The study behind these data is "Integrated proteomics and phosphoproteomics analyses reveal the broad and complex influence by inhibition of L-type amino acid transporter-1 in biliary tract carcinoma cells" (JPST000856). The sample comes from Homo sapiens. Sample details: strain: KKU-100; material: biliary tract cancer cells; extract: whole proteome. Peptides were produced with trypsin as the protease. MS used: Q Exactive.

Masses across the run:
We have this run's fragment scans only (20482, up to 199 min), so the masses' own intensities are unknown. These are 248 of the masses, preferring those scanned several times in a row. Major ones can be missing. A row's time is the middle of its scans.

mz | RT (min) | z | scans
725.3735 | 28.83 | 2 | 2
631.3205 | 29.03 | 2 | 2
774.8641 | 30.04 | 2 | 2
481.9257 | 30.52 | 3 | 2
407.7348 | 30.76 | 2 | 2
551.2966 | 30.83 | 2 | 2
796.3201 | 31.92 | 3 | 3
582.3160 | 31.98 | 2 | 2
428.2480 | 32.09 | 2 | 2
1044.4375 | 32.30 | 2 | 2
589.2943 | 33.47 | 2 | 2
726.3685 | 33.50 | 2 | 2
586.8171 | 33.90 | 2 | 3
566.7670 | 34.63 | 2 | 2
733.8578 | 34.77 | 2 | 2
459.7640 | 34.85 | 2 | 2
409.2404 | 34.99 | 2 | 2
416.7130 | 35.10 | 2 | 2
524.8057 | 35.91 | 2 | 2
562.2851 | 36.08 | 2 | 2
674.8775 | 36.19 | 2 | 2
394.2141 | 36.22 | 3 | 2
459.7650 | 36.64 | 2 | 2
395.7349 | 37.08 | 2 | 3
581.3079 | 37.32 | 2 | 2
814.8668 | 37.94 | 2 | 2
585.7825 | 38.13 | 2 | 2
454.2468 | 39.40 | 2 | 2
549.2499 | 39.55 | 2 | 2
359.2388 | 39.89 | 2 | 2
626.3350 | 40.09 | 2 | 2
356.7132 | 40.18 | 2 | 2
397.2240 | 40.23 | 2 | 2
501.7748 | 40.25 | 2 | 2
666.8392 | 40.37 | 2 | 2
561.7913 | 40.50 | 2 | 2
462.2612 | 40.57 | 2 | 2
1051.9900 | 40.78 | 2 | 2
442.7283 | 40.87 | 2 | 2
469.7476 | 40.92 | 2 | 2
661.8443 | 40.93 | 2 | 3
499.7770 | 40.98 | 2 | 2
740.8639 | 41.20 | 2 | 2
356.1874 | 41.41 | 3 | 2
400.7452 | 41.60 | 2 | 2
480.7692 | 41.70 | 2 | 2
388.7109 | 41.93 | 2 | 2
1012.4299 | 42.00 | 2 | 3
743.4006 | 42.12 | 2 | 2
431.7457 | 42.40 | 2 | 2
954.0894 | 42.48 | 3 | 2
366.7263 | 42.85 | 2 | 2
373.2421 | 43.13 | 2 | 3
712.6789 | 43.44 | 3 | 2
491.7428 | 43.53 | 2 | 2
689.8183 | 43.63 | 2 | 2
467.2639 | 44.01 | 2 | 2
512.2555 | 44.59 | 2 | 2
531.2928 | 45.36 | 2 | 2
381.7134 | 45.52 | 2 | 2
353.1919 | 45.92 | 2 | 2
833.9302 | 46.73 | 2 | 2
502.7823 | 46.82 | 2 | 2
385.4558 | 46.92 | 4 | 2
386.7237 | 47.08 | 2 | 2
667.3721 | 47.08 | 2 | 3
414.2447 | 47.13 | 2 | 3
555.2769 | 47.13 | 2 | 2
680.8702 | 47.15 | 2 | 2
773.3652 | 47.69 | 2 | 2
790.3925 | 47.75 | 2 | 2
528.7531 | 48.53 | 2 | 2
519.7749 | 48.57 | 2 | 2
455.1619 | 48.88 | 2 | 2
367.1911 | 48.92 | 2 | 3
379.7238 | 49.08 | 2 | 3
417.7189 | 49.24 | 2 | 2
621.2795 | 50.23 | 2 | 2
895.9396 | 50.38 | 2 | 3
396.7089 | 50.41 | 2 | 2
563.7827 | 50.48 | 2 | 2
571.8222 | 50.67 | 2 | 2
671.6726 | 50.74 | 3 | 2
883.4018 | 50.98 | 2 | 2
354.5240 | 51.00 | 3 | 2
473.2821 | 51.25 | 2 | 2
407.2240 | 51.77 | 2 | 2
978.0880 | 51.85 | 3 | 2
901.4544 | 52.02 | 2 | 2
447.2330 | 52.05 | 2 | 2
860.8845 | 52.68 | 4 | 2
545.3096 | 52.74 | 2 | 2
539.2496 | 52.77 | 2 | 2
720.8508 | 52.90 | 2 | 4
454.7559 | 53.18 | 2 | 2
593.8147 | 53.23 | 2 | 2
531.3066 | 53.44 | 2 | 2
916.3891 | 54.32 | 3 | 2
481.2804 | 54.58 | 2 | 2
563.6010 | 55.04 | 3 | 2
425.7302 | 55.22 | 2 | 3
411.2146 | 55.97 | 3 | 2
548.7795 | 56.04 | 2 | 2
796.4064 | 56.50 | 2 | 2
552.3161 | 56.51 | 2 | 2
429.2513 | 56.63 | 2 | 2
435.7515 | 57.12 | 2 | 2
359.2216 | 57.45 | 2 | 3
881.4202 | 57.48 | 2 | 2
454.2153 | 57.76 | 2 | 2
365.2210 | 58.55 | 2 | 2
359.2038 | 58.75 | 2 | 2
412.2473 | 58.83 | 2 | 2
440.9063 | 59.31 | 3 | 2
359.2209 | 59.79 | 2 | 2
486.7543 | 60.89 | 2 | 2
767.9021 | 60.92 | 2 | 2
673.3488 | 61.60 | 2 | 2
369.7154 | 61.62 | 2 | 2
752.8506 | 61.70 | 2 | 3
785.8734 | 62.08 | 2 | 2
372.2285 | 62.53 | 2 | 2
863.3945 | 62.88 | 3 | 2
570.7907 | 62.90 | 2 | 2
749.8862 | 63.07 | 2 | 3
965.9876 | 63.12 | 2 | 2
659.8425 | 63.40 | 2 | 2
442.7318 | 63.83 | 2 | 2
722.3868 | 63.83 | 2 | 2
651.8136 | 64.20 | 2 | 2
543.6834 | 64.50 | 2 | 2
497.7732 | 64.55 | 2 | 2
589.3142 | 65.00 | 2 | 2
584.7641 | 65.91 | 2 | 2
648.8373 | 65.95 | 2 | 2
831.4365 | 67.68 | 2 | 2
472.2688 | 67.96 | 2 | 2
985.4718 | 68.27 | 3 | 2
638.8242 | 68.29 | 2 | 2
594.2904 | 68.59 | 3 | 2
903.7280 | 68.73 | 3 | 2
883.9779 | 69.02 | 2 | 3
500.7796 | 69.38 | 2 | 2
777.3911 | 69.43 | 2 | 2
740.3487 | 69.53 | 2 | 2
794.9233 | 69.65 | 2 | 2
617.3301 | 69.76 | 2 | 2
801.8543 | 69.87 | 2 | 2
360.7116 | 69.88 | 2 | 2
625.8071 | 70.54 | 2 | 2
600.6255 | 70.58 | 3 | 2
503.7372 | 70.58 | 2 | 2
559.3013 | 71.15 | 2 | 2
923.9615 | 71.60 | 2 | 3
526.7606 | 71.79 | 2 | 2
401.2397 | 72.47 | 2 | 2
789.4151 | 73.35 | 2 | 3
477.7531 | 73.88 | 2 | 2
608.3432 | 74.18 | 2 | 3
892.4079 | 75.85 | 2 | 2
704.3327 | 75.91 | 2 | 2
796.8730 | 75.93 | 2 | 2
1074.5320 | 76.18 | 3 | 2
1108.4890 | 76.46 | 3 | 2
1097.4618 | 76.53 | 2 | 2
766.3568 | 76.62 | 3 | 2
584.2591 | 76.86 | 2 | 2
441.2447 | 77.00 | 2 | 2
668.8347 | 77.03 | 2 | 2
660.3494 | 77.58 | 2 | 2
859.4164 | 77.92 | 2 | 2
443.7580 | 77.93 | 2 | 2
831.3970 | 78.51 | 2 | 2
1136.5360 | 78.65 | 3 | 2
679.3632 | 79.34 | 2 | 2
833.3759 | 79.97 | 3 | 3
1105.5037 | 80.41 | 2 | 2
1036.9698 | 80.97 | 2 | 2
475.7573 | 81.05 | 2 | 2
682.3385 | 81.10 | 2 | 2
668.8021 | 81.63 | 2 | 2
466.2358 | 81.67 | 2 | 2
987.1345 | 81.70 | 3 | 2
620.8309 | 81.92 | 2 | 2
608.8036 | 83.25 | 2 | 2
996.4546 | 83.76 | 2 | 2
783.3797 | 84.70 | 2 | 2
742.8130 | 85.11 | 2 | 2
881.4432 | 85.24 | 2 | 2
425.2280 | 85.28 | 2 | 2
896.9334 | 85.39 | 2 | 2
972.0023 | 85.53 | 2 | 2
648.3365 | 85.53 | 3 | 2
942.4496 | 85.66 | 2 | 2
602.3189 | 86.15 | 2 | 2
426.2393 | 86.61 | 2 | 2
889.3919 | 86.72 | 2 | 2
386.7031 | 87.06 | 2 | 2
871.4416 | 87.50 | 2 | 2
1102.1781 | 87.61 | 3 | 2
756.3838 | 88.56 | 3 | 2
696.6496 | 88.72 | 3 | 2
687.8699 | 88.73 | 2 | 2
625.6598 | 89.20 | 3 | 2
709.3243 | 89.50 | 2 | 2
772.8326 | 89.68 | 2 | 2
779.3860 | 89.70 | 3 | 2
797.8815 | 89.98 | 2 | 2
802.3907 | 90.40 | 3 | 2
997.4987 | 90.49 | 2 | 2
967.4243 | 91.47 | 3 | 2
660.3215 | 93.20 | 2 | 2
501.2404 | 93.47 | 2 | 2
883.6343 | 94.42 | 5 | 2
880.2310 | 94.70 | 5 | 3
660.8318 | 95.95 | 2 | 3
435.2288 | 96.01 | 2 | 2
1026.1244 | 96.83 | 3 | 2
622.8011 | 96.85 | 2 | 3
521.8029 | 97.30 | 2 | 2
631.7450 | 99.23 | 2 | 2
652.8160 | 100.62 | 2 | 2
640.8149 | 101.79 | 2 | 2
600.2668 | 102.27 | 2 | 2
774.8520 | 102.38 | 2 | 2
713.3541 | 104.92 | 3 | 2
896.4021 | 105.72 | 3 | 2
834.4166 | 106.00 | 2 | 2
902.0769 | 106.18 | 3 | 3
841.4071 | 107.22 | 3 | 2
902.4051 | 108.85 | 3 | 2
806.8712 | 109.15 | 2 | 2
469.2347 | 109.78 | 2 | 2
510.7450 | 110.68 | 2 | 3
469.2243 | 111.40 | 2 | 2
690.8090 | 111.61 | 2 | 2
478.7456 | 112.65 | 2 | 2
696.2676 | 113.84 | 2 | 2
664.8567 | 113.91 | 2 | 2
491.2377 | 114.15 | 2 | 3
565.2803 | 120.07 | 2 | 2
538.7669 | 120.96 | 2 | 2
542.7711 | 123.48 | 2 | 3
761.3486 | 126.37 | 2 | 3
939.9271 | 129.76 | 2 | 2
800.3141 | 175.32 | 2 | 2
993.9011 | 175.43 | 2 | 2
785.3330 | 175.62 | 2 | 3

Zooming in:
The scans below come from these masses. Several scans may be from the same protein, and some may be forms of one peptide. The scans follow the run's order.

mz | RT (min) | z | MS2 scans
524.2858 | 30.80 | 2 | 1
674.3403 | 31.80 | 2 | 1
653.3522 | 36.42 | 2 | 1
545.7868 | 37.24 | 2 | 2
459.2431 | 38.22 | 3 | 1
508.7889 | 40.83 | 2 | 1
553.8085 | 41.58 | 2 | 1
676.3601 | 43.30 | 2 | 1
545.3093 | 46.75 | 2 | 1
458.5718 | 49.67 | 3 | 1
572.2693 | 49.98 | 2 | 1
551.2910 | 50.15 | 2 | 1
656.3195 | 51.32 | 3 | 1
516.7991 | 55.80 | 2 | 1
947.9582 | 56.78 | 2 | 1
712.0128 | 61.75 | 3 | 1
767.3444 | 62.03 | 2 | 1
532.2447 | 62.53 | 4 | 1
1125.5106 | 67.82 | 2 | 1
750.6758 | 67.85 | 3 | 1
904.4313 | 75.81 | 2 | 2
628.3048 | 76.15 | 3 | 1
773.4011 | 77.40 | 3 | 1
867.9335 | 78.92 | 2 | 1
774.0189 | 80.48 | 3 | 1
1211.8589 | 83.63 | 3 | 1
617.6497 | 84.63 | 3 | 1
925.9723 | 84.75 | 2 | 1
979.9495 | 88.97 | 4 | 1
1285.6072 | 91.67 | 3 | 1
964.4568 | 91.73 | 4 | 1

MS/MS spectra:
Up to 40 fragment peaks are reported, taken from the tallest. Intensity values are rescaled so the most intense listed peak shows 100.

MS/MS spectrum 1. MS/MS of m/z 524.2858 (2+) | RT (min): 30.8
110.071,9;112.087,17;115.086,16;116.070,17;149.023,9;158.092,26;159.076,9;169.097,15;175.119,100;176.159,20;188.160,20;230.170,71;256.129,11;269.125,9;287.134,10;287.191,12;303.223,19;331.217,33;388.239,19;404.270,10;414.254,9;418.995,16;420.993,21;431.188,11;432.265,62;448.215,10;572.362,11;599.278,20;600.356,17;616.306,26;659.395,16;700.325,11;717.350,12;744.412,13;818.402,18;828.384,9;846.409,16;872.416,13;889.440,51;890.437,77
Best hit: [TMT6plex]-TTPASGER (99%)
Peak assignments: 112.087 -> Imm-R-NH3; 158.092 -> y1-NH3; 159.076 -> int AS; 169.097 -> int PA; 175.119 -> y1; 230.170 -> whole tag; 256.129 -> int PAS; 287.134 -> y2-NH3; 303.223 -> a1; 331.217 -> b1; 404.270 -> a2; 414.254 -> b2-H2O; 431.188 -> y4-NH3; 432.265 -> b2; 448.215 -> y4; 572.362 -> a4; 599.278 -> y6-NH3; 600.356 -> b4; 616.306 -> y6; 700.325 -> y7-NH3; 717.350 -> y7; 744.412 -> b6

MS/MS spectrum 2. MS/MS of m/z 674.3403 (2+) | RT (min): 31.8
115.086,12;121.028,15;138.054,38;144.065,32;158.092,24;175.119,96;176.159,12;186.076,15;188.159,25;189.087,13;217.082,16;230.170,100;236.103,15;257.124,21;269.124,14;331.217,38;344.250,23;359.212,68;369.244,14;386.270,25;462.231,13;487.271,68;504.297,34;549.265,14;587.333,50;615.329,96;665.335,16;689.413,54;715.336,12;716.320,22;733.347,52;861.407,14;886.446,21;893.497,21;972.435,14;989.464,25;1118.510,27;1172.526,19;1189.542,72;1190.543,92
Best hit: [TMT6plex]-EQQPSSASER (99%)
Peak assignments: 158.092 -> y1-NH3; 175.119 -> y1; 189.087 -> int SE-CO; 217.082 -> int SE; 230.170 -> whole tag; 257.124 -> int QQ; 331.217 -> a1; 359.212 -> b1; 462.231 -> y4; 487.271 -> b2; 549.265 -> y5; 587.333 -> a3; 615.329 -> b3; 665.335 -> precursor-H2O++; 715.336 -> y7-H2O; 716.320 -> y7-NH3; 733.347 -> y7; 861.407 -> y8; 886.446 -> b6; 972.435 -> y9-NH3; 989.464 -> y9

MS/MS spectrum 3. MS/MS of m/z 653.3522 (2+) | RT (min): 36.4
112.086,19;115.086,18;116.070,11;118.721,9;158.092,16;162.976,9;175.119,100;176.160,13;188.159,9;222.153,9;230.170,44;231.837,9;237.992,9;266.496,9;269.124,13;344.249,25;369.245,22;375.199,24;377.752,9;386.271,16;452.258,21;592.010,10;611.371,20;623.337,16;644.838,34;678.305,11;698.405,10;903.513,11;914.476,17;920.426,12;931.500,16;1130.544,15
Best hit: [TMT6plex]-RLESSEAER (95%)
Peak assignments: 112.086 -> Imm-R-NH3; 158.092 -> y1-NH3; 175.119 -> y1; 230.170 -> whole tag; 375.199 -> y3; 386.271 -> b1; 611.371 -> b3-NH3; 644.838 -> precursor-NH3++; 678.305 -> y6; 698.405 -> b4-NH3; 903.513 -> a6; 914.476 -> b6-NH3; 920.426 -> y8; 931.500 -> b6

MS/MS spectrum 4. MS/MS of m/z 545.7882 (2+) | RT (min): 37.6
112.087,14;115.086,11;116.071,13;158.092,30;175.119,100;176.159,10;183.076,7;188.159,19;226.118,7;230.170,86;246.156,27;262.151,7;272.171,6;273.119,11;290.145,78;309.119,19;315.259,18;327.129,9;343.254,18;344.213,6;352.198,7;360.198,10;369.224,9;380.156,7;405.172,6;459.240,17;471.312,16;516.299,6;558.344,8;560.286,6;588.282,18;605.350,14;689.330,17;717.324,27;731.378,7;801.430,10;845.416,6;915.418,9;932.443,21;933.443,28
Best hit: unidentified

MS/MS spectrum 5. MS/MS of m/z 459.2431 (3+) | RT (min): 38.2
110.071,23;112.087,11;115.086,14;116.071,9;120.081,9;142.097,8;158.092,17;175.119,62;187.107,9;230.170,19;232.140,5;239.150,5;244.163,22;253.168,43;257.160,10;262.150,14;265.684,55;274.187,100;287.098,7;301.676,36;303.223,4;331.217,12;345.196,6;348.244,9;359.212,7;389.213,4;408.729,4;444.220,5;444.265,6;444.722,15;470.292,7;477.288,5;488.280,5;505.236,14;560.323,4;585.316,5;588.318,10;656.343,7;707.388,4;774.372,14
Best hit: [TMT6plex]-TRN[Deamidated]GGGDVDVR (99%)
Peak assignments: 112.087 -> Imm-R-NH3; 158.092 -> y1-NH3; 175.119 -> y1; 230.170 -> whole tag; 244.163 -> b2++; 257.160 -> y2-NH3; 274.187 -> y2; 287.098 -> int N[Deamidated]GGG; 301.676 -> b3++; 303.223 -> a1; 331.217 -> b1; 389.213 -> y3; 444.722 -> b7++; 470.292 -> b2-NH3; 488.280 -> y4; 585.316 -> b3-NH3; 774.372 -> y8

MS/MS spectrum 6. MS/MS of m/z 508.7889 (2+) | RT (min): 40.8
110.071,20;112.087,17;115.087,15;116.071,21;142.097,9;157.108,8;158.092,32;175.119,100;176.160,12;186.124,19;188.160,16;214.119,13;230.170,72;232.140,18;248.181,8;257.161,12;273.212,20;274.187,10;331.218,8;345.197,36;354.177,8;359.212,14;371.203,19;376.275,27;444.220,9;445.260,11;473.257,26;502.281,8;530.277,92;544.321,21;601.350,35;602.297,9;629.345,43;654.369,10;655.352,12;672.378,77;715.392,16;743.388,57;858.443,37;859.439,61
Best hit: [TMT6plex]-DQGVNVR (99%)
Peak assignments: 112.087 -> Imm-R-NH3; 157.108 -> y1-H2O; 158.092 -> y1-NH3; 175.119 -> y1; 186.124 -> int VN-CO; 214.119 -> int VN; 230.170 -> whole tag; 257.161 -> y2-NH3; 274.187 -> y2; 345.197 -> b1; 371.203 -> y3-NH3; 445.260 -> a2; 473.257 -> b2; 502.281 -> a3; 530.277 -> b3; 544.321 -> y5; 601.350 -> a4; 629.345 -> b4; 655.352 -> y6-NH3; 672.378 -> y6; 715.392 -> a5; 743.388 -> b5

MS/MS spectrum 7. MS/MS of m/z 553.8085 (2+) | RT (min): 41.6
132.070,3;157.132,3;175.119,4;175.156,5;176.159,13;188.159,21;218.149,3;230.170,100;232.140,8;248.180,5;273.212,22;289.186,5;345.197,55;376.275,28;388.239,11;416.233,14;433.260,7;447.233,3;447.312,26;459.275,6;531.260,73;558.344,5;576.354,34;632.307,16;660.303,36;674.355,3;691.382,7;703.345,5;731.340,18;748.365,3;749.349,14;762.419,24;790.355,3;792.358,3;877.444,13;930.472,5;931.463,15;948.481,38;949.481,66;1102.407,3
Best hit: no confident match

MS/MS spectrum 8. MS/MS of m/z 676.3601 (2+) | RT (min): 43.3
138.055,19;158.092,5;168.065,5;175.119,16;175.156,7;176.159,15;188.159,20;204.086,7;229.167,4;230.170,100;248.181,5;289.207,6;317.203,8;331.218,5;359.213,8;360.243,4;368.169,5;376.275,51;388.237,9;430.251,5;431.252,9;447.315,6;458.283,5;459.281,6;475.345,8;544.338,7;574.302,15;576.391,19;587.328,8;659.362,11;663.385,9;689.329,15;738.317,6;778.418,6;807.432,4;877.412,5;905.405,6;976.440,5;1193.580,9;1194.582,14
Best hit: [TMT6plex]-SAADDSEAK[TMT6plex] (99%)
Peak assignments: 230.170 -> whole tag; 289.207 -> a1; 317.203 -> b1; 360.243 -> a2; 376.275 -> y1; 388.237 -> b2; 447.315 -> y2; 459.281 -> b3; 574.302 -> b4; 663.385 -> y4; 689.329 -> b5; 778.418 -> y5; 877.412 -> a7; 905.405 -> b7; 976.440 -> b8

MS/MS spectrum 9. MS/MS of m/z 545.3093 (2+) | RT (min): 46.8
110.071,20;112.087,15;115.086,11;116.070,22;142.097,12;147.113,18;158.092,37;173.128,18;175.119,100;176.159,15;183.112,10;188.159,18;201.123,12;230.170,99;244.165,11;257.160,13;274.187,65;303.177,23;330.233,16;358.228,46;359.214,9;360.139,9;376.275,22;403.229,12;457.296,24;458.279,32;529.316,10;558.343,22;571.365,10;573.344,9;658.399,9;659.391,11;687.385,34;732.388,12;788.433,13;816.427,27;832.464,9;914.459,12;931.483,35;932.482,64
Best hit: [TMT6plex]-QVTEEVR (99%)
Peak assignments: 112.087 -> Imm-R-NH3; 158.092 -> y1-NH3; 173.128 -> int VT-CO; 175.119 -> y1; 183.112 -> int VT-H2O; 201.123 -> int VT; 230.170 -> whole tag; 257.160 -> y2-NH3; 274.187 -> y2; 330.233 -> a1; 358.228 -> b1; 360.139 -> int TEE; 403.229 -> y3; 457.296 -> b2; 558.343 -> b3; 659.391 -> a4; 687.385 -> b4; 732.388 -> y6; 788.433 -> a5; 816.427 -> b5

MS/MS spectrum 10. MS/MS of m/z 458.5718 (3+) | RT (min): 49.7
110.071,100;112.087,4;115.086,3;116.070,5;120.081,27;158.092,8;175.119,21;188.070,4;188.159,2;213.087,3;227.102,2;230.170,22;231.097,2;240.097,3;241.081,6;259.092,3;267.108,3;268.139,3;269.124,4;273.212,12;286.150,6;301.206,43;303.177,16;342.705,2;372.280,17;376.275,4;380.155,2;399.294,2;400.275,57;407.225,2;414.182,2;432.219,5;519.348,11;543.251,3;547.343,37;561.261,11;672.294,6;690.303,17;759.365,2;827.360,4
Best hit: [TMT6plex]-AVFHEEEQR (99%)
Peak assignments: 110.071 -> Imm-H; 112.087 -> Imm-R-NH3; 120.081 -> Imm-F; 158.092 -> y1-NH3; 175.119 -> y1; 230.170 -> whole tag; 231.097 -> int EE-CO; 241.081 -> int EE-H2O; 259.092 -> int EE; 267.108 -> int HE; 273.212 -> a1; 286.150 -> y2-NH3; 301.206 -> b1; 303.177 -> y2; 342.705 -> b4++; 372.280 -> a2; 400.275 -> b2; 407.225 -> b5++; 414.182 -> y6++; 432.219 -> y3; 519.348 -> a3; 543.251 -> y4-H2O; 547.343 -> b3; 561.261 -> y4; 672.294 -> y5-H2O; 690.303 -> y5; 827.360 -> y6

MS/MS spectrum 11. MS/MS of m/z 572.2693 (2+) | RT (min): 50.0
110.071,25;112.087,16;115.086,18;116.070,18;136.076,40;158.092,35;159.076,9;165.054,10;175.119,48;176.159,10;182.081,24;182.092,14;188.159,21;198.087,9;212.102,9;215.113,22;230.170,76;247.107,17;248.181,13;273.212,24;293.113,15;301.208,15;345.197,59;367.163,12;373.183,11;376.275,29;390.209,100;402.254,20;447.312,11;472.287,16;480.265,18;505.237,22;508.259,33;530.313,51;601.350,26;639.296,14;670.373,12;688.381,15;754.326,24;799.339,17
Best hit: [TMT6plex]-DYMN[Deamidated]GTGR (99%)
Peak assignments: 112.087 -> Imm-R-NH3; 136.076 -> Imm-Y; 158.092 -> y1-NH3; 159.076 -> int GT; 175.119 -> y1; 215.113 -> y2-NH3; 230.170 -> whole tag; 345.197 -> b1; 373.183 -> y4-NH3; 390.209 -> y4; 480.265 -> a2; 505.237 -> y5; 508.259 -> b2; 639.296 -> b3; 754.326 -> b4; 799.339 -> y7

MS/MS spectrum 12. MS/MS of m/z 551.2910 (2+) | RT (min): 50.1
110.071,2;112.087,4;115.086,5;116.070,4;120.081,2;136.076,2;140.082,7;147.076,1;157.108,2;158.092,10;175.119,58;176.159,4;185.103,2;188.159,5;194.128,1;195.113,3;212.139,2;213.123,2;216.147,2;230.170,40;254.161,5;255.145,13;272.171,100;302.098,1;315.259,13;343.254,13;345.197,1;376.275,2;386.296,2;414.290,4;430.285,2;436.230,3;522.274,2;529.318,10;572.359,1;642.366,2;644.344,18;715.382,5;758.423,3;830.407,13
Best hit: [TMT6plex]-IADDADPR (99%)
Peak assignments: 112.087 -> Imm-R-NH3; 157.108 -> y1-H2O; 158.092 -> y1-NH3; 175.119 -> y1; 230.170 -> whole tag; 254.161 -> y2-H2O; 255.145 -> y2-NH3; 272.171 -> y2; 302.098 -> int ADD; 315.259 -> a1; 343.254 -> b1; 386.296 -> a2; 414.290 -> b2; 529.318 -> b3; 644.344 -> b4; 715.382 -> b5; 830.407 -> b6

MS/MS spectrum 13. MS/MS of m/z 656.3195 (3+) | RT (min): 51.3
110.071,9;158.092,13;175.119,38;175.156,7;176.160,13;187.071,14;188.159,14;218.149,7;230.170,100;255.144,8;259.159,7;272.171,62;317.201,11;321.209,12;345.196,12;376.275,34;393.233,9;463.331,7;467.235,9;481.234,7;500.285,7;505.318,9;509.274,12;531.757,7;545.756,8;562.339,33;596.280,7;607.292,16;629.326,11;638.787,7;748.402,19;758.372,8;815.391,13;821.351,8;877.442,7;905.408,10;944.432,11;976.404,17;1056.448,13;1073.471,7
Best hit: [TMT6plex]-MREEGEEEGEGEK[TMT6plex] (99%)
Peak assignments: 230.170 -> whole tag; 259.159 -> b2++; 376.275 -> y1; 481.234 -> b6++; 500.285 -> b2-NH3; 505.318 -> y2; 545.756 -> b7++; 562.339 -> y3; 629.326 -> b3-NH3; 638.787 -> b9++; 748.402 -> y5; 758.372 -> b4-NH3; 815.391 -> b5-NH3; 877.442 -> y6; 944.432 -> b6-NH3; 1073.471 -> b7-NH3

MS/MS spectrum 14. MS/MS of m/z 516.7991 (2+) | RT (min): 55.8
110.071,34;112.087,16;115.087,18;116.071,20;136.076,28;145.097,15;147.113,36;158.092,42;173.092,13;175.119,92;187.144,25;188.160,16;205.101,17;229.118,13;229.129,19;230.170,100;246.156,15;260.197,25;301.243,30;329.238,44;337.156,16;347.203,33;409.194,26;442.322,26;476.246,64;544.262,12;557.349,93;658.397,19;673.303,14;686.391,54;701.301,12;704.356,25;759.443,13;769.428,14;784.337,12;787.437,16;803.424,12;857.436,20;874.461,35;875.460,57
Best hit: [TMT6plex]-VLDETAR (99%)
Peak assignments: 112.087 -> Imm-R-NH3; 145.097 -> int TA-CO; 158.092 -> y1-NH3; 173.092 -> int TA; 175.119 -> y1; 229.118 -> int LD; 229.129 -> y2-NH3; 230.170 -> whole tag; 246.156 -> y2; 301.243 -> a1; 329.238 -> b1; 347.203 -> y3; 442.322 -> b2; 476.246 -> y4; 557.349 -> b3; 658.397 -> a4; 686.391 -> b4; 704.356 -> y6; 759.443 -> a5; 769.428 -> b5-H2O; 787.437 -> b5

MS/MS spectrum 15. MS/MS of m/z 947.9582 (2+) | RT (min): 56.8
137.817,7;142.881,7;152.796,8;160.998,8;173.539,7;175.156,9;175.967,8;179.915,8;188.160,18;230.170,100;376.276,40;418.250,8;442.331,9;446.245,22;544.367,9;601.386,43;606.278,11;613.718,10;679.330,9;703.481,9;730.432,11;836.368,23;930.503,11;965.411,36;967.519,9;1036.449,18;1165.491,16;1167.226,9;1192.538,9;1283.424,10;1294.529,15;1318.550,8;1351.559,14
Best hit: [TMT6plex]-SEC[Carbamidomethyl]TEEAEEGPAK[TMT6plex] (99%)
Peak assignments: 230.170 -> whole tag; 376.276 -> y1; 418.250 -> a2; 446.245 -> b2; 544.367 -> y3; 601.386 -> y4; 606.278 -> b3; 730.432 -> y5; 836.368 -> b5; 930.503 -> y7; 965.411 -> b6; 1036.449 -> b7; 1165.491 -> b8; 1294.529 -> b9; 1351.559 -> b10

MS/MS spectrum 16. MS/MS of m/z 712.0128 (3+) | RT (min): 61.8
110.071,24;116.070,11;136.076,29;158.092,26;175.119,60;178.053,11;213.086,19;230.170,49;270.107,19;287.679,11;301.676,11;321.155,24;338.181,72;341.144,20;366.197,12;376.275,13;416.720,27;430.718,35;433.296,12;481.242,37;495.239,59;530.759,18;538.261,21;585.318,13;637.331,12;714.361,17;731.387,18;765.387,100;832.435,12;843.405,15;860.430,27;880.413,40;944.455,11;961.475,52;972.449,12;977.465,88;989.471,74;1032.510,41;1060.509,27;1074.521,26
Best hit: [TMT6plex]-RSEEEEAPPDGAVAEYR (99%)
Peak assignments: 136.076 -> Imm-Y; 158.092 -> y1-NH3; 175.119 -> y1; 213.086 -> int PD; 230.170 -> whole tag; 270.107 -> int PDG; 301.676 -> b3++; 321.155 -> y2-NH3; 338.181 -> y2; 341.144 -> int PDGA; 366.197 -> b4++; 430.718 -> b5++; 495.239 -> b6++; 530.759 -> b7++; 538.261 -> y4; 585.318 -> b3-NH3; 637.331 -> y5; 714.361 -> b4-NH3; 731.387 -> b4; 765.387 -> y7; 832.435 -> a5; 843.405 -> b5-NH3; 860.430 -> b5; 880.413 -> y8; 961.475 -> a6; 972.449 -> b6-NH3; 977.465 -> y9; 989.471 -> b6; 1032.510 -> a7; 1060.509 -> b7; 1074.521 -> y10

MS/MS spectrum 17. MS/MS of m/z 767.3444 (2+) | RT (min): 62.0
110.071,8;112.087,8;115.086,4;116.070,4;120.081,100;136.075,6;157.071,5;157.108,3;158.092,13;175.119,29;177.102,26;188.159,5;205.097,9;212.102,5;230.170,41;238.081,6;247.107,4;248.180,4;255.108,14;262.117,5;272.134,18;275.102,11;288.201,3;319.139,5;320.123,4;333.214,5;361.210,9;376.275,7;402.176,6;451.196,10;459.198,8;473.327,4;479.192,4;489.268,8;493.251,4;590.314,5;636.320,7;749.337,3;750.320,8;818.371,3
Best hit: unassigned

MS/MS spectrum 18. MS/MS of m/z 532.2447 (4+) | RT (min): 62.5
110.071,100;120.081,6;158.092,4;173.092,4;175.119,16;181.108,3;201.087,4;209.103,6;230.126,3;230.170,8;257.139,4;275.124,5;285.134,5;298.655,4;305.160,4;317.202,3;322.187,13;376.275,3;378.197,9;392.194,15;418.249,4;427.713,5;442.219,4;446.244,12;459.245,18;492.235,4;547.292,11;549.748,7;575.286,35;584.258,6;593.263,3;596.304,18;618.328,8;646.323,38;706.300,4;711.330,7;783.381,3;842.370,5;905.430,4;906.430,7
Best hit: [TMT6plex]-SEEAHAEDSVMDHHFR (99%)
Peak assignments: 110.071 -> Imm-H; 120.081 -> Imm-F; 158.092 -> y1-NH3; 173.092 -> int EA-CO; 175.119 -> y1; 181.108 -> int AH-CO; 201.087 -> int EA; 209.103 -> int AH; 230.126 -> y3++; 230.170 -> whole tag; 257.139 -> int HF-CO; 275.124 -> int HH; 285.134 -> int HF; 298.655 -> y4++; 305.160 -> y2-NH3; 317.202 -> b1; 322.187 -> y2; 392.194 -> b5++; 418.249 -> a2; 427.713 -> b6++; 442.219 -> y3-NH3; 446.244 -> b2; 459.245 -> y3; 492.235 -> b7++; 547.292 -> a3; 549.748 -> b8++; 575.286 -> b3; 584.258 -> b9-H2O++; 593.263 -> b9++; 596.304 -> y4; 618.328 -> a4; 646.323 -> b4; 711.330 -> y5; 783.381 -> b5; 842.370 -> y6

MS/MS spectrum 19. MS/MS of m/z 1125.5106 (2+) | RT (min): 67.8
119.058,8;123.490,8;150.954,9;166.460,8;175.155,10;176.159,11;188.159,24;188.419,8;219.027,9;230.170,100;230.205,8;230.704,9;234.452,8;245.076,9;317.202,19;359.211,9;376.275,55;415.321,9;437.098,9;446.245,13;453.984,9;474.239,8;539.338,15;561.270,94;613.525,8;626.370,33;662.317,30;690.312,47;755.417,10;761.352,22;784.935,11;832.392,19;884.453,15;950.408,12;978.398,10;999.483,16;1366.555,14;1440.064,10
Best hit: [TMT6plex]-SEDEAGC[Carbamidomethyl]SSVDEESYK[TMT6plex] (99%)
Peak assignments: 230.170 -> whole tag; 245.076 -> int ED; 317.202 -> b1; 376.275 -> y1; 446.245 -> b2; 539.338 -> y2; 561.270 -> b3; 626.370 -> y3; 662.317 -> a4; 690.312 -> b4; 755.417 -> y4; 761.352 -> b5; 884.453 -> y5; 950.408 -> a7; 978.398 -> b7; 999.483 -> y6; 1366.555 -> b11

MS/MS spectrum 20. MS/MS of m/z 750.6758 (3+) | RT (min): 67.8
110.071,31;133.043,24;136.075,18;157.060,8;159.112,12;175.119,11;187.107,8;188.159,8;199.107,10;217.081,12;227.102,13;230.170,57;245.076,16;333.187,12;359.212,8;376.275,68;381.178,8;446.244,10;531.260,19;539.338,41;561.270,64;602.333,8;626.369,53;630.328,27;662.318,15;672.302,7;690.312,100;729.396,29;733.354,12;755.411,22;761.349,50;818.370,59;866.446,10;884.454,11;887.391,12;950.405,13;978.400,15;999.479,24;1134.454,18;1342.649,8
Same neutral mass as scan 19, in a different charge state and at about the same time. Shared peaks include that scan's b5, b7, y1, y2, y3, y4, y5 and y6.
Best hit: [TMT6plex]-SEDEAGC[Carbamidomethyl]SSVDEESYK[TMT6plex] (99%)
Peak assignments: 133.043 -> Imm-C(cam); 136.075 -> Imm-Y; 159.112 -> int SV-CO; 187.107 -> int SV; 217.081 -> int ES; 230.170 -> whole tag; 245.076 -> int ED; 376.275 -> y1; 446.244 -> b2; 539.338 -> y2; 561.270 -> b3; 626.369 -> y3; 662.318 -> a4; 672.302 -> b4-H2O; 690.312 -> b4; 733.354 -> a5; 755.411 -> y4; 761.349 -> b5; 818.370 -> b6; 866.446 -> y5-H2O; 884.454 -> y5; 950.405 -> a7; 978.400 -> b7; 999.479 -> y6; 1134.454 -> b9-H2O

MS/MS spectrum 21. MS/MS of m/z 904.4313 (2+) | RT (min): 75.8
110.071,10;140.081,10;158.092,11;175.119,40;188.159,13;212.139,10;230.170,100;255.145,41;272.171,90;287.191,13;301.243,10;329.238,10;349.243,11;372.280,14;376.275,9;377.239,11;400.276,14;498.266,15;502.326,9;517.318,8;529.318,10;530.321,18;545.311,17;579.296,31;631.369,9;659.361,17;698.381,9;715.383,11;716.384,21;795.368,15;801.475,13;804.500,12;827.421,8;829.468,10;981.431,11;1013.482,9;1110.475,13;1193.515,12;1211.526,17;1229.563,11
Best hit: [TMT6plex]-FSDSEGEETVPEPR (99%)
Peak assignments: 158.092 -> y1-NH3; 175.119 -> y1; 230.170 -> whole tag; 255.145 -> y2-NH3; 272.171 -> y2; 349.243 -> a1; 377.239 -> b1; 498.266 -> y4; 579.296 -> b3; 698.381 -> y6; 795.368 -> b5; 827.421 -> y7; 981.431 -> b7; 1013.482 -> y9; 1110.475 -> b8; 1193.515 -> b9-H2O; 1211.526 -> b9; 1229.563 -> y11

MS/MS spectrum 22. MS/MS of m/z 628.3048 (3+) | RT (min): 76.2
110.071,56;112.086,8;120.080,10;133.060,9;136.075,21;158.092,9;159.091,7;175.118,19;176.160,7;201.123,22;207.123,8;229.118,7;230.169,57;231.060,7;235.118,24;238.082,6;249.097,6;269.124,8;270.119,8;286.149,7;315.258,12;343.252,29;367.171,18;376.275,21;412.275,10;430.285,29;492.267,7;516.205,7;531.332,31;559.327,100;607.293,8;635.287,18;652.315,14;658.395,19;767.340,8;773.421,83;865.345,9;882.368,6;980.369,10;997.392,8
Best hit: [TMT6plex]-LSEVDIDDDERPHN (99%)
Peak assignments: 110.071 -> Imm-H; 112.086 -> Imm-R-NH3; 133.060 -> y1; 201.123 -> int EV-CO; 207.123 -> int PH-CO; 229.118 -> int EV; 230.169 -> whole tag; 231.060 -> int DD; 235.118 -> int PH; 270.119 -> y2; 286.149 -> int ER; 315.258 -> a1; 343.252 -> b1; 367.171 -> y3; 412.275 -> b2-H2O; 430.285 -> b2; 516.205 -> int DDER; 531.332 -> a3; 559.327 -> b3; 635.287 -> y5-NH3; 652.315 -> y5; 658.395 -> b4; 767.340 -> y6; 773.421 -> b5; 865.345 -> y7-NH3; 882.368 -> y7; 980.369 -> y8-NH3; 997.392 -> y8

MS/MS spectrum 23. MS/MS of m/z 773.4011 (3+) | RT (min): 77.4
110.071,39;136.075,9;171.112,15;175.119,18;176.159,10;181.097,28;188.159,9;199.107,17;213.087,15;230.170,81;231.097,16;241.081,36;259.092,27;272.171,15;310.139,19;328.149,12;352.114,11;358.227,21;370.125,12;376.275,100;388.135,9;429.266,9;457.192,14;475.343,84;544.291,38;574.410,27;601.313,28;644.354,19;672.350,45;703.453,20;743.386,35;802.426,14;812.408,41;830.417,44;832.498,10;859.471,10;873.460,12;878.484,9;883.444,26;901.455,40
Best hit: [TMT6plex]-QADGAASAPTEEEEEVVK[TMT6plex] (99%)
Peak assignments: 171.112 -> int PT-CO; 181.097 -> int PT-H2O; 199.107 -> int PT; 213.087 -> int TE-H2O; 230.170 -> whole tag; 231.097 -> int TE; 241.081 -> int EE-H2O; 259.092 -> int EE; 310.139 -> int PTE-H2O; 328.149 -> int PTE; 358.227 -> b1; 370.125 -> int EEE-H2O; 376.275 -> y1; 388.135 -> int EEE; 429.266 -> b2; 457.192 -> int PTEE; 475.343 -> y2; 544.291 -> b3; 574.410 -> y3; 601.313 -> b4; 644.354 -> a5; 672.350 -> b5; 703.453 -> y4; 743.386 -> b6; 802.426 -> a7; 812.408 -> b7-H2O; 830.417 -> b7; 832.498 -> y5; 873.460 -> a8; 883.444 -> b8-H2O; 901.455 -> b8

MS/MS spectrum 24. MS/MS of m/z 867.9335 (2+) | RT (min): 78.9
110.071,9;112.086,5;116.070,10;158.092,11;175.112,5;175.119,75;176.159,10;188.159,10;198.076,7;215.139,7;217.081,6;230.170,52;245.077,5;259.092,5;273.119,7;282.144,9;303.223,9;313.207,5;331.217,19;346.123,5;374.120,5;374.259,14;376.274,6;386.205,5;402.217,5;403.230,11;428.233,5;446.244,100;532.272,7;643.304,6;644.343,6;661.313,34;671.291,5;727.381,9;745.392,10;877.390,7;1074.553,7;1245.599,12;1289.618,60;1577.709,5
Best hit: [TMT6plex]-TDPTTLTDEEIN[Deamidated]R (99%)
Peak assignments: 112.086 -> Imm-R-NH3; 158.092 -> y1-NH3; 175.119 -> y1; 215.139 -> int TL; 217.081 -> int TD; 230.170 -> whole tag; 245.077 -> int DE; 259.092 -> int EE; 273.119 -> y2-NH3; 303.223 -> a1; 331.217 -> b1; 346.123 -> int TDE; 374.120 -> int DEE; 386.205 -> y3-NH3; 403.230 -> y3; 428.233 -> b2-H2O; 446.244 -> b2; 532.272 -> y4; 643.304 -> y5-H2O; 644.343 -> b4; 661.313 -> y5; 727.381 -> b5-H2O; 745.392 -> b5; 877.390 -> y7; 1074.553 -> b8; 1289.618 -> y11

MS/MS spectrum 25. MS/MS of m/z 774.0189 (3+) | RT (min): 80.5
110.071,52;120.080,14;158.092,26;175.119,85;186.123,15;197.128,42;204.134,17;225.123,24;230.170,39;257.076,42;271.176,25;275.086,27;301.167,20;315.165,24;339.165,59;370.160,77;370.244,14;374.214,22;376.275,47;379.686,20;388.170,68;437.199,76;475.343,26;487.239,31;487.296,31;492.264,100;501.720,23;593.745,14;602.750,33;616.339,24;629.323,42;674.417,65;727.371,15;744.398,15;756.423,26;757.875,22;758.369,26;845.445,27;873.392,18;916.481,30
Best hit: [TMT6plex]-FDHEDESDAEATQELAAGR (99%)
Peak assignments: 110.071 -> Imm-H; 120.080 -> Imm-F; 158.092 -> y1-NH3; 175.119 -> y1; 230.170 -> whole tag; 315.165 -> b3++; 374.214 -> y4; 379.686 -> b4++; 437.199 -> b5++; 487.296 -> y5; 492.264 -> b2; 501.720 -> b6++; 593.745 -> b8-H2O++; 602.750 -> b8++; 616.339 -> y6; 629.323 -> b3; 727.371 -> y7-NH3; 744.398 -> y7; 758.369 -> b4; 845.445 -> y8; 873.392 -> b5; 916.481 -> y9

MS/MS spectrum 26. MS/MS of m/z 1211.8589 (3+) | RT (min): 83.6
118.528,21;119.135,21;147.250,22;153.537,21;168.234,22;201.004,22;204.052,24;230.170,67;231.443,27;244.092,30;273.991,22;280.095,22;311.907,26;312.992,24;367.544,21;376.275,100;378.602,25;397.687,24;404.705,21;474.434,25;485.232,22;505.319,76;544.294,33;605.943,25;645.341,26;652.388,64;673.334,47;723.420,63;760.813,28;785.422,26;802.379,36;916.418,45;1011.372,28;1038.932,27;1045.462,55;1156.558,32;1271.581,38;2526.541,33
Best hit: [TMT6plex]-EGQEENETC[Carbamidomethyl]SGGNENQELQDGC[Carbamidomethyl]SEAFEK[TMT6plex] (90%)
Peak assignments: 230.170 -> whole tag; 244.092 -> int EN; 376.275 -> y1; 485.232 -> int NQEL; 505.319 -> y2; 544.294 -> b3; 645.341 -> a4; 652.388 -> y3; 673.334 -> b4; 723.420 -> y4; 802.379 -> b5; 916.418 -> b6; 1045.462 -> b7; 1156.558 -> y8; 1271.581 -> y9

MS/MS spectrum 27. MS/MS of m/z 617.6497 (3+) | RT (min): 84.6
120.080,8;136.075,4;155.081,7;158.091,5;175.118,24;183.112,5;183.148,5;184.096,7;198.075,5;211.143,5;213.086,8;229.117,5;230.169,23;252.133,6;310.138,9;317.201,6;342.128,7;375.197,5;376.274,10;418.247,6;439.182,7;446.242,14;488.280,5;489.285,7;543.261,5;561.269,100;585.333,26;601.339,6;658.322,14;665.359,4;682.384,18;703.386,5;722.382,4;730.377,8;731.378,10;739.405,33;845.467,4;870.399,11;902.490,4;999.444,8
Best hit: [TMT6plex]-SEDPPDELGPPLAER (99%)
Peak assignments: 155.081 -> int GP; 158.091 -> y1-NH3; 175.118 -> y1; 183.148 -> int PL-CO; 211.143 -> int PL; 213.086 -> int DP; 230.169 -> whole tag; 252.133 -> int GPP; 310.138 -> int DPP; 317.201 -> b1; 342.128 -> int EDP; 375.197 -> y3; 418.247 -> a2; 439.182 -> int EDPP; 446.242 -> b2; 488.280 -> y4; 543.261 -> b3-H2O; 561.269 -> b3; 585.333 -> y5; 658.322 -> b4; 665.359 -> y6-NH3; 682.384 -> y6; 722.382 -> y7-NH3; 739.405 -> y7; 870.399 -> b6; 999.444 -> b7

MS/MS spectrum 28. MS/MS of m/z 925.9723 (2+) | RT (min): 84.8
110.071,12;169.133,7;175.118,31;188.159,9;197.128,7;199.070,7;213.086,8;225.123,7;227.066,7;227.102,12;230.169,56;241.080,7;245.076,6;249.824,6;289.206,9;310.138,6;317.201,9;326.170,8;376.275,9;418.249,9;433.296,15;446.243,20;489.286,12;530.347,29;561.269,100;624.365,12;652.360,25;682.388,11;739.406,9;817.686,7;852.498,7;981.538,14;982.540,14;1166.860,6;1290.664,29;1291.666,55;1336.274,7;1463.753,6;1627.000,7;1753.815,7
The same neutral mass as scan 27, at another charge and at about the same time. Recurring here: scan 27's b1, b2, b3, y1, y6 and y7.
Best hit: [TMT6plex]-SEDPPDELGPPLAER (99%)
Peak assignments: 175.118 -> y1; 230.169 -> whole tag; 289.206 -> a1; 310.138 -> int DPP; 317.201 -> b1; 418.249 -> a2; 446.243 -> b2; 561.269 -> b3; 682.388 -> y6; 739.406 -> y7; 852.498 -> y8; 981.538 -> y9; 982.540 -> y9 iso1; 1290.664 -> y12

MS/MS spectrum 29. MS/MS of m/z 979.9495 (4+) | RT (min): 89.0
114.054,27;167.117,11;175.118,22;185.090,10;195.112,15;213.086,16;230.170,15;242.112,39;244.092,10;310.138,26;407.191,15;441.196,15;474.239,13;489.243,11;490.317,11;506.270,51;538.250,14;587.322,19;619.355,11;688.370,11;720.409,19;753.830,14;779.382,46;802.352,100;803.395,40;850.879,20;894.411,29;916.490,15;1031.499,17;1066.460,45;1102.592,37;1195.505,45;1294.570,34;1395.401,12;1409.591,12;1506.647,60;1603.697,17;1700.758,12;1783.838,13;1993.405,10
Best hit: [TMT6plex]-DELTDLDQSNVTEET[Phospho]PEGEEHHPVADTENK[TMT6plex] (50%) or [TMT6plex]-DELTDLDQS[Phospho]NVTEETPEGEEHHPVADTENK[TMT6plex] (25%) or [TMT6plex]-DELTDLDQSNVT[Phospho]EETPEGEEHHPVADTENK[TMT6plex] (10%)
Localization is not certain.
Peak assignments (best match): 230.170 -> whole tag; 474.239 -> b2; 490.317 -> y2; 587.322 -> b3; 619.355 -> y3; 688.370 -> b4; 720.409 -> y4; 803.395 -> b5; 916.490 -> b6; 1031.499 -> b7; 1066.460 -> b26+++; 1102.592 -> y8

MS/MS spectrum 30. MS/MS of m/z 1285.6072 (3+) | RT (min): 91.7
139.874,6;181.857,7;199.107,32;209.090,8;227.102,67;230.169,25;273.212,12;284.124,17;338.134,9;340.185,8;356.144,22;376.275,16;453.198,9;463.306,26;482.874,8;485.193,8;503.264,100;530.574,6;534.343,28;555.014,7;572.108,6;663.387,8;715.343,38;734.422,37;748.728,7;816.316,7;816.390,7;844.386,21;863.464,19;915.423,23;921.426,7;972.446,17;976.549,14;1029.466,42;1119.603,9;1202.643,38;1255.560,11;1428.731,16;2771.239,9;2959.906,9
Best hit: [TMT6plex]-ASDPDEAGGPEGSEAVQSGTPEEPEPELEAEASK[TMT6plex] (90%)
Peak assignments: 199.107 -> int TP; 209.090 -> int PE-H2O; 227.102 -> int PE; 230.169 -> whole tag; 273.212 -> a1; 284.124 -> int GPE; 338.134 -> int PEE-H2O; 340.185 -> int PEL; 356.144 -> int PEE; 376.275 -> y1; 453.198 -> int PEEP; 463.306 -> y2; 503.264 -> b3; 534.343 -> y3; 663.387 -> y4; 715.343 -> b5; 734.422 -> y5; 816.390 -> a6; 844.386 -> b6; 863.464 -> y6; 915.423 -> b7; 972.446 -> b8; 976.549 -> y7; 1029.466 -> b9; 1202.643 -> y9; 1255.560 -> b11; 1428.731 -> y11

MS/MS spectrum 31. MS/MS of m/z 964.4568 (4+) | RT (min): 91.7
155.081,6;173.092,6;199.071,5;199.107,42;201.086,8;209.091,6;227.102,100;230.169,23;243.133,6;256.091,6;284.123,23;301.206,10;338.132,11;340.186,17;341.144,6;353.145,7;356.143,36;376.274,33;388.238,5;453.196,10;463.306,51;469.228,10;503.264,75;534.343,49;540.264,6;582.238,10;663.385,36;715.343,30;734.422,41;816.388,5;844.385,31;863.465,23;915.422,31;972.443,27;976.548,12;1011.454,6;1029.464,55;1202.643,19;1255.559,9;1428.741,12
Same neutral mass as scan 30, in a different charge state and at about the same time. Recurring here: that scan's y2, y3, y4, y5, y6, y7, y9 and y11.
Best hit: [TMT6plex]-ASDPDEAGGPEGSEAVQSGTPEEPEPELEAEASK[TMT6plex] (99%)
Peak assignments: 155.081 -> int GP; 173.092 -> int EA-CO; 199.107 -> int TP; 201.086 -> int EA; 209.091 -> int PE-H2O; 227.102 -> int PE; 230.169 -> whole tag; 243.133 -> int EL; 284.123 -> int GPE; 301.206 -> b1; 338.132 -> int PEE-H2O; 340.186 -> int PEL; 341.144 -> int GGPE; 356.143 -> int PEE; 376.274 -> y1; 388.238 -> b2; 453.196 -> int PEEP; 463.306 -> y2; 469.228 -> int EPEL; 503.264 -> b3; 534.343 -> y3; 540.264 -> int PELEA; 582.238 -> int PEEPE; 663.385 -> y4; 715.343 -> b5; 734.422 -> y5; 816.388 -> a6; 844.385 -> b6; 863.465 -> y6; 915.422 -> b7; 972.443 -> b8; 976.548 -> y7; 1011.454 -> b9-H2O; 1029.464 -> b9; 1202.643 -> y9; 1255.559 -> b11; 1428.741 -> y11

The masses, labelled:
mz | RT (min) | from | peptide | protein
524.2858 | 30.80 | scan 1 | [TMT6plex]-TTPASGER | TPR
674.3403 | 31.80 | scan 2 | [TMT6plex]-EQQPSSASER | TPR
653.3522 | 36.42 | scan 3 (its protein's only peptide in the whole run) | [TMT6plex]-RLESSEAER | RAI14 (rests on one peptide)
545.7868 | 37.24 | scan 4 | unassigned | -
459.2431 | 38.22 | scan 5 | [TMT6plex]-TRN[Deamidated]GGGDVDVR | IFI35
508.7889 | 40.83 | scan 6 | [TMT6plex]-DQGVNVR | EPN1 (or a close relative)
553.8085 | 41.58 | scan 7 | unassigned | -
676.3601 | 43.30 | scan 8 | [TMT6plex]-SAADDSEAK[TMT6plex] | TPR
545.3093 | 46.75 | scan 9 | [TMT6plex]-QVTEEVR | TPR
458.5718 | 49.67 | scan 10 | [TMT6plex]-AVFHEEEQR | AP3D1
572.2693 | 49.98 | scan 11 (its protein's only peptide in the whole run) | [TMT6plex]-DYMN[Deamidated]GTGR | NMNAT1 (rests on one peptide)
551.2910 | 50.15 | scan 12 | [TMT6plex]-IADDADPR | ZC3HAV1
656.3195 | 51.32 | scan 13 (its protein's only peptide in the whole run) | [TMT6plex]-MREEGEEEGEGEK[TMT6plex] | IFIT2 (rests on one peptide)
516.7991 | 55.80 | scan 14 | [TMT6plex]-VLDETAR | LMNB2
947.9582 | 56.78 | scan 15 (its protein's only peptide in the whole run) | [TMT6plex]-SEC[Carbamidomethyl]TEEAEEGPAK[TMT6plex] | NCOR2 (rests on one peptide)
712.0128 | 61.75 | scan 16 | [TMT6plex]-RSEEEEAPPDGAVAEYR | CWC27
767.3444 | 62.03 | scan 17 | unassigned | -
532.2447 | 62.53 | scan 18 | [TMT6plex]-SEEAHAEDSVMDHHFR | SERBP1
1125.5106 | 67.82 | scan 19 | [TMT6plex]-SEDEAGC[Carbamidomethyl]SSVDEESYK[TMT6plex] | RSRC2
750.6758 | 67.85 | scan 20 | [TMT6plex]-SEDEAGC[Carbamidomethyl]SSVDEESYK[TMT6plex] | RSRC2
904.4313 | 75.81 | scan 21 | [TMT6plex]-FSDSEGEETVPEPR | CLN3
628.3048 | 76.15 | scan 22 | [TMT6plex]-LSEVDIDDDERPHN | CWC27
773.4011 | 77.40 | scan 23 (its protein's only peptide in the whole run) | [TMT6plex]-QADGAASAPTEEEEEVVK[TMT6plex] | FARP1 (rests on one peptide)
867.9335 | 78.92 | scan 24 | [TMT6plex]-TDPTTLTDEEIN[Deamidated]R | MTHFD1
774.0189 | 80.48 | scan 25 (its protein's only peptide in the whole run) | [TMT6plex]-FDHEDESDAEATQELAAGR | ENTPD7 (rests on one peptide)
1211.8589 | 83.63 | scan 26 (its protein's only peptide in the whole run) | [TMT6plex]-EGQEENETC[Carbamidomethyl]SGGNENQELQDGC[Carbamidomethyl]SEAFEK[TMT6plex] | EFL1 (rests on one peptide)
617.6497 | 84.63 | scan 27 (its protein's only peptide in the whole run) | [TMT6plex]-SEDPPDELGPPLAER | GRPEL2 (rests on one peptide)
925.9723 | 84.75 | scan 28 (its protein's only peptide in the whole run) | [TMT6plex]-SEDPPDELGPPLAER | GRPEL2 (rests on one peptide)
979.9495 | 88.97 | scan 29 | [TMT6plex]-DELTDLDQSNVTEET[Phospho]PEGEEHHPVADTENK[TMT6plex] (site uncertain) | a variant or close relative of SERBP1
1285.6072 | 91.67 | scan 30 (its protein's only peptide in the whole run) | [TMT6plex]-ASDPDEAGGPEGSEAVQSGTPEEPEPELEAEASK[TMT6plex] | NOL3 (rests on one peptide)
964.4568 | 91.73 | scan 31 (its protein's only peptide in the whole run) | [TMT6plex]-ASDPDEAGGPEGSEAVQSGTPEEPEPELEAEASK[TMT6plex] | NOL3 (rests on one peptide)

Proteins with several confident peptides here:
- Scans 1, 2, 8 and 9: 4 peptides of Nucleoprotein TPR (TPR, P12270). These scans cover residues 291-299, 981-987, 1649-1656 and 2056-2065 of its 2363 residues.
- Scans 16 and 22: 2 peptides of Spliceosome-associated protein CWC27 homolog (CWC27, Q6UX04). These scans cover residues 144-157 and 345-361 of its 472 residues.
- Scans 18 and 29: 2 peptides of SERPINE1 mRNA-binding protein 1 (SERBP1, Q8NC51) or of its close relatives.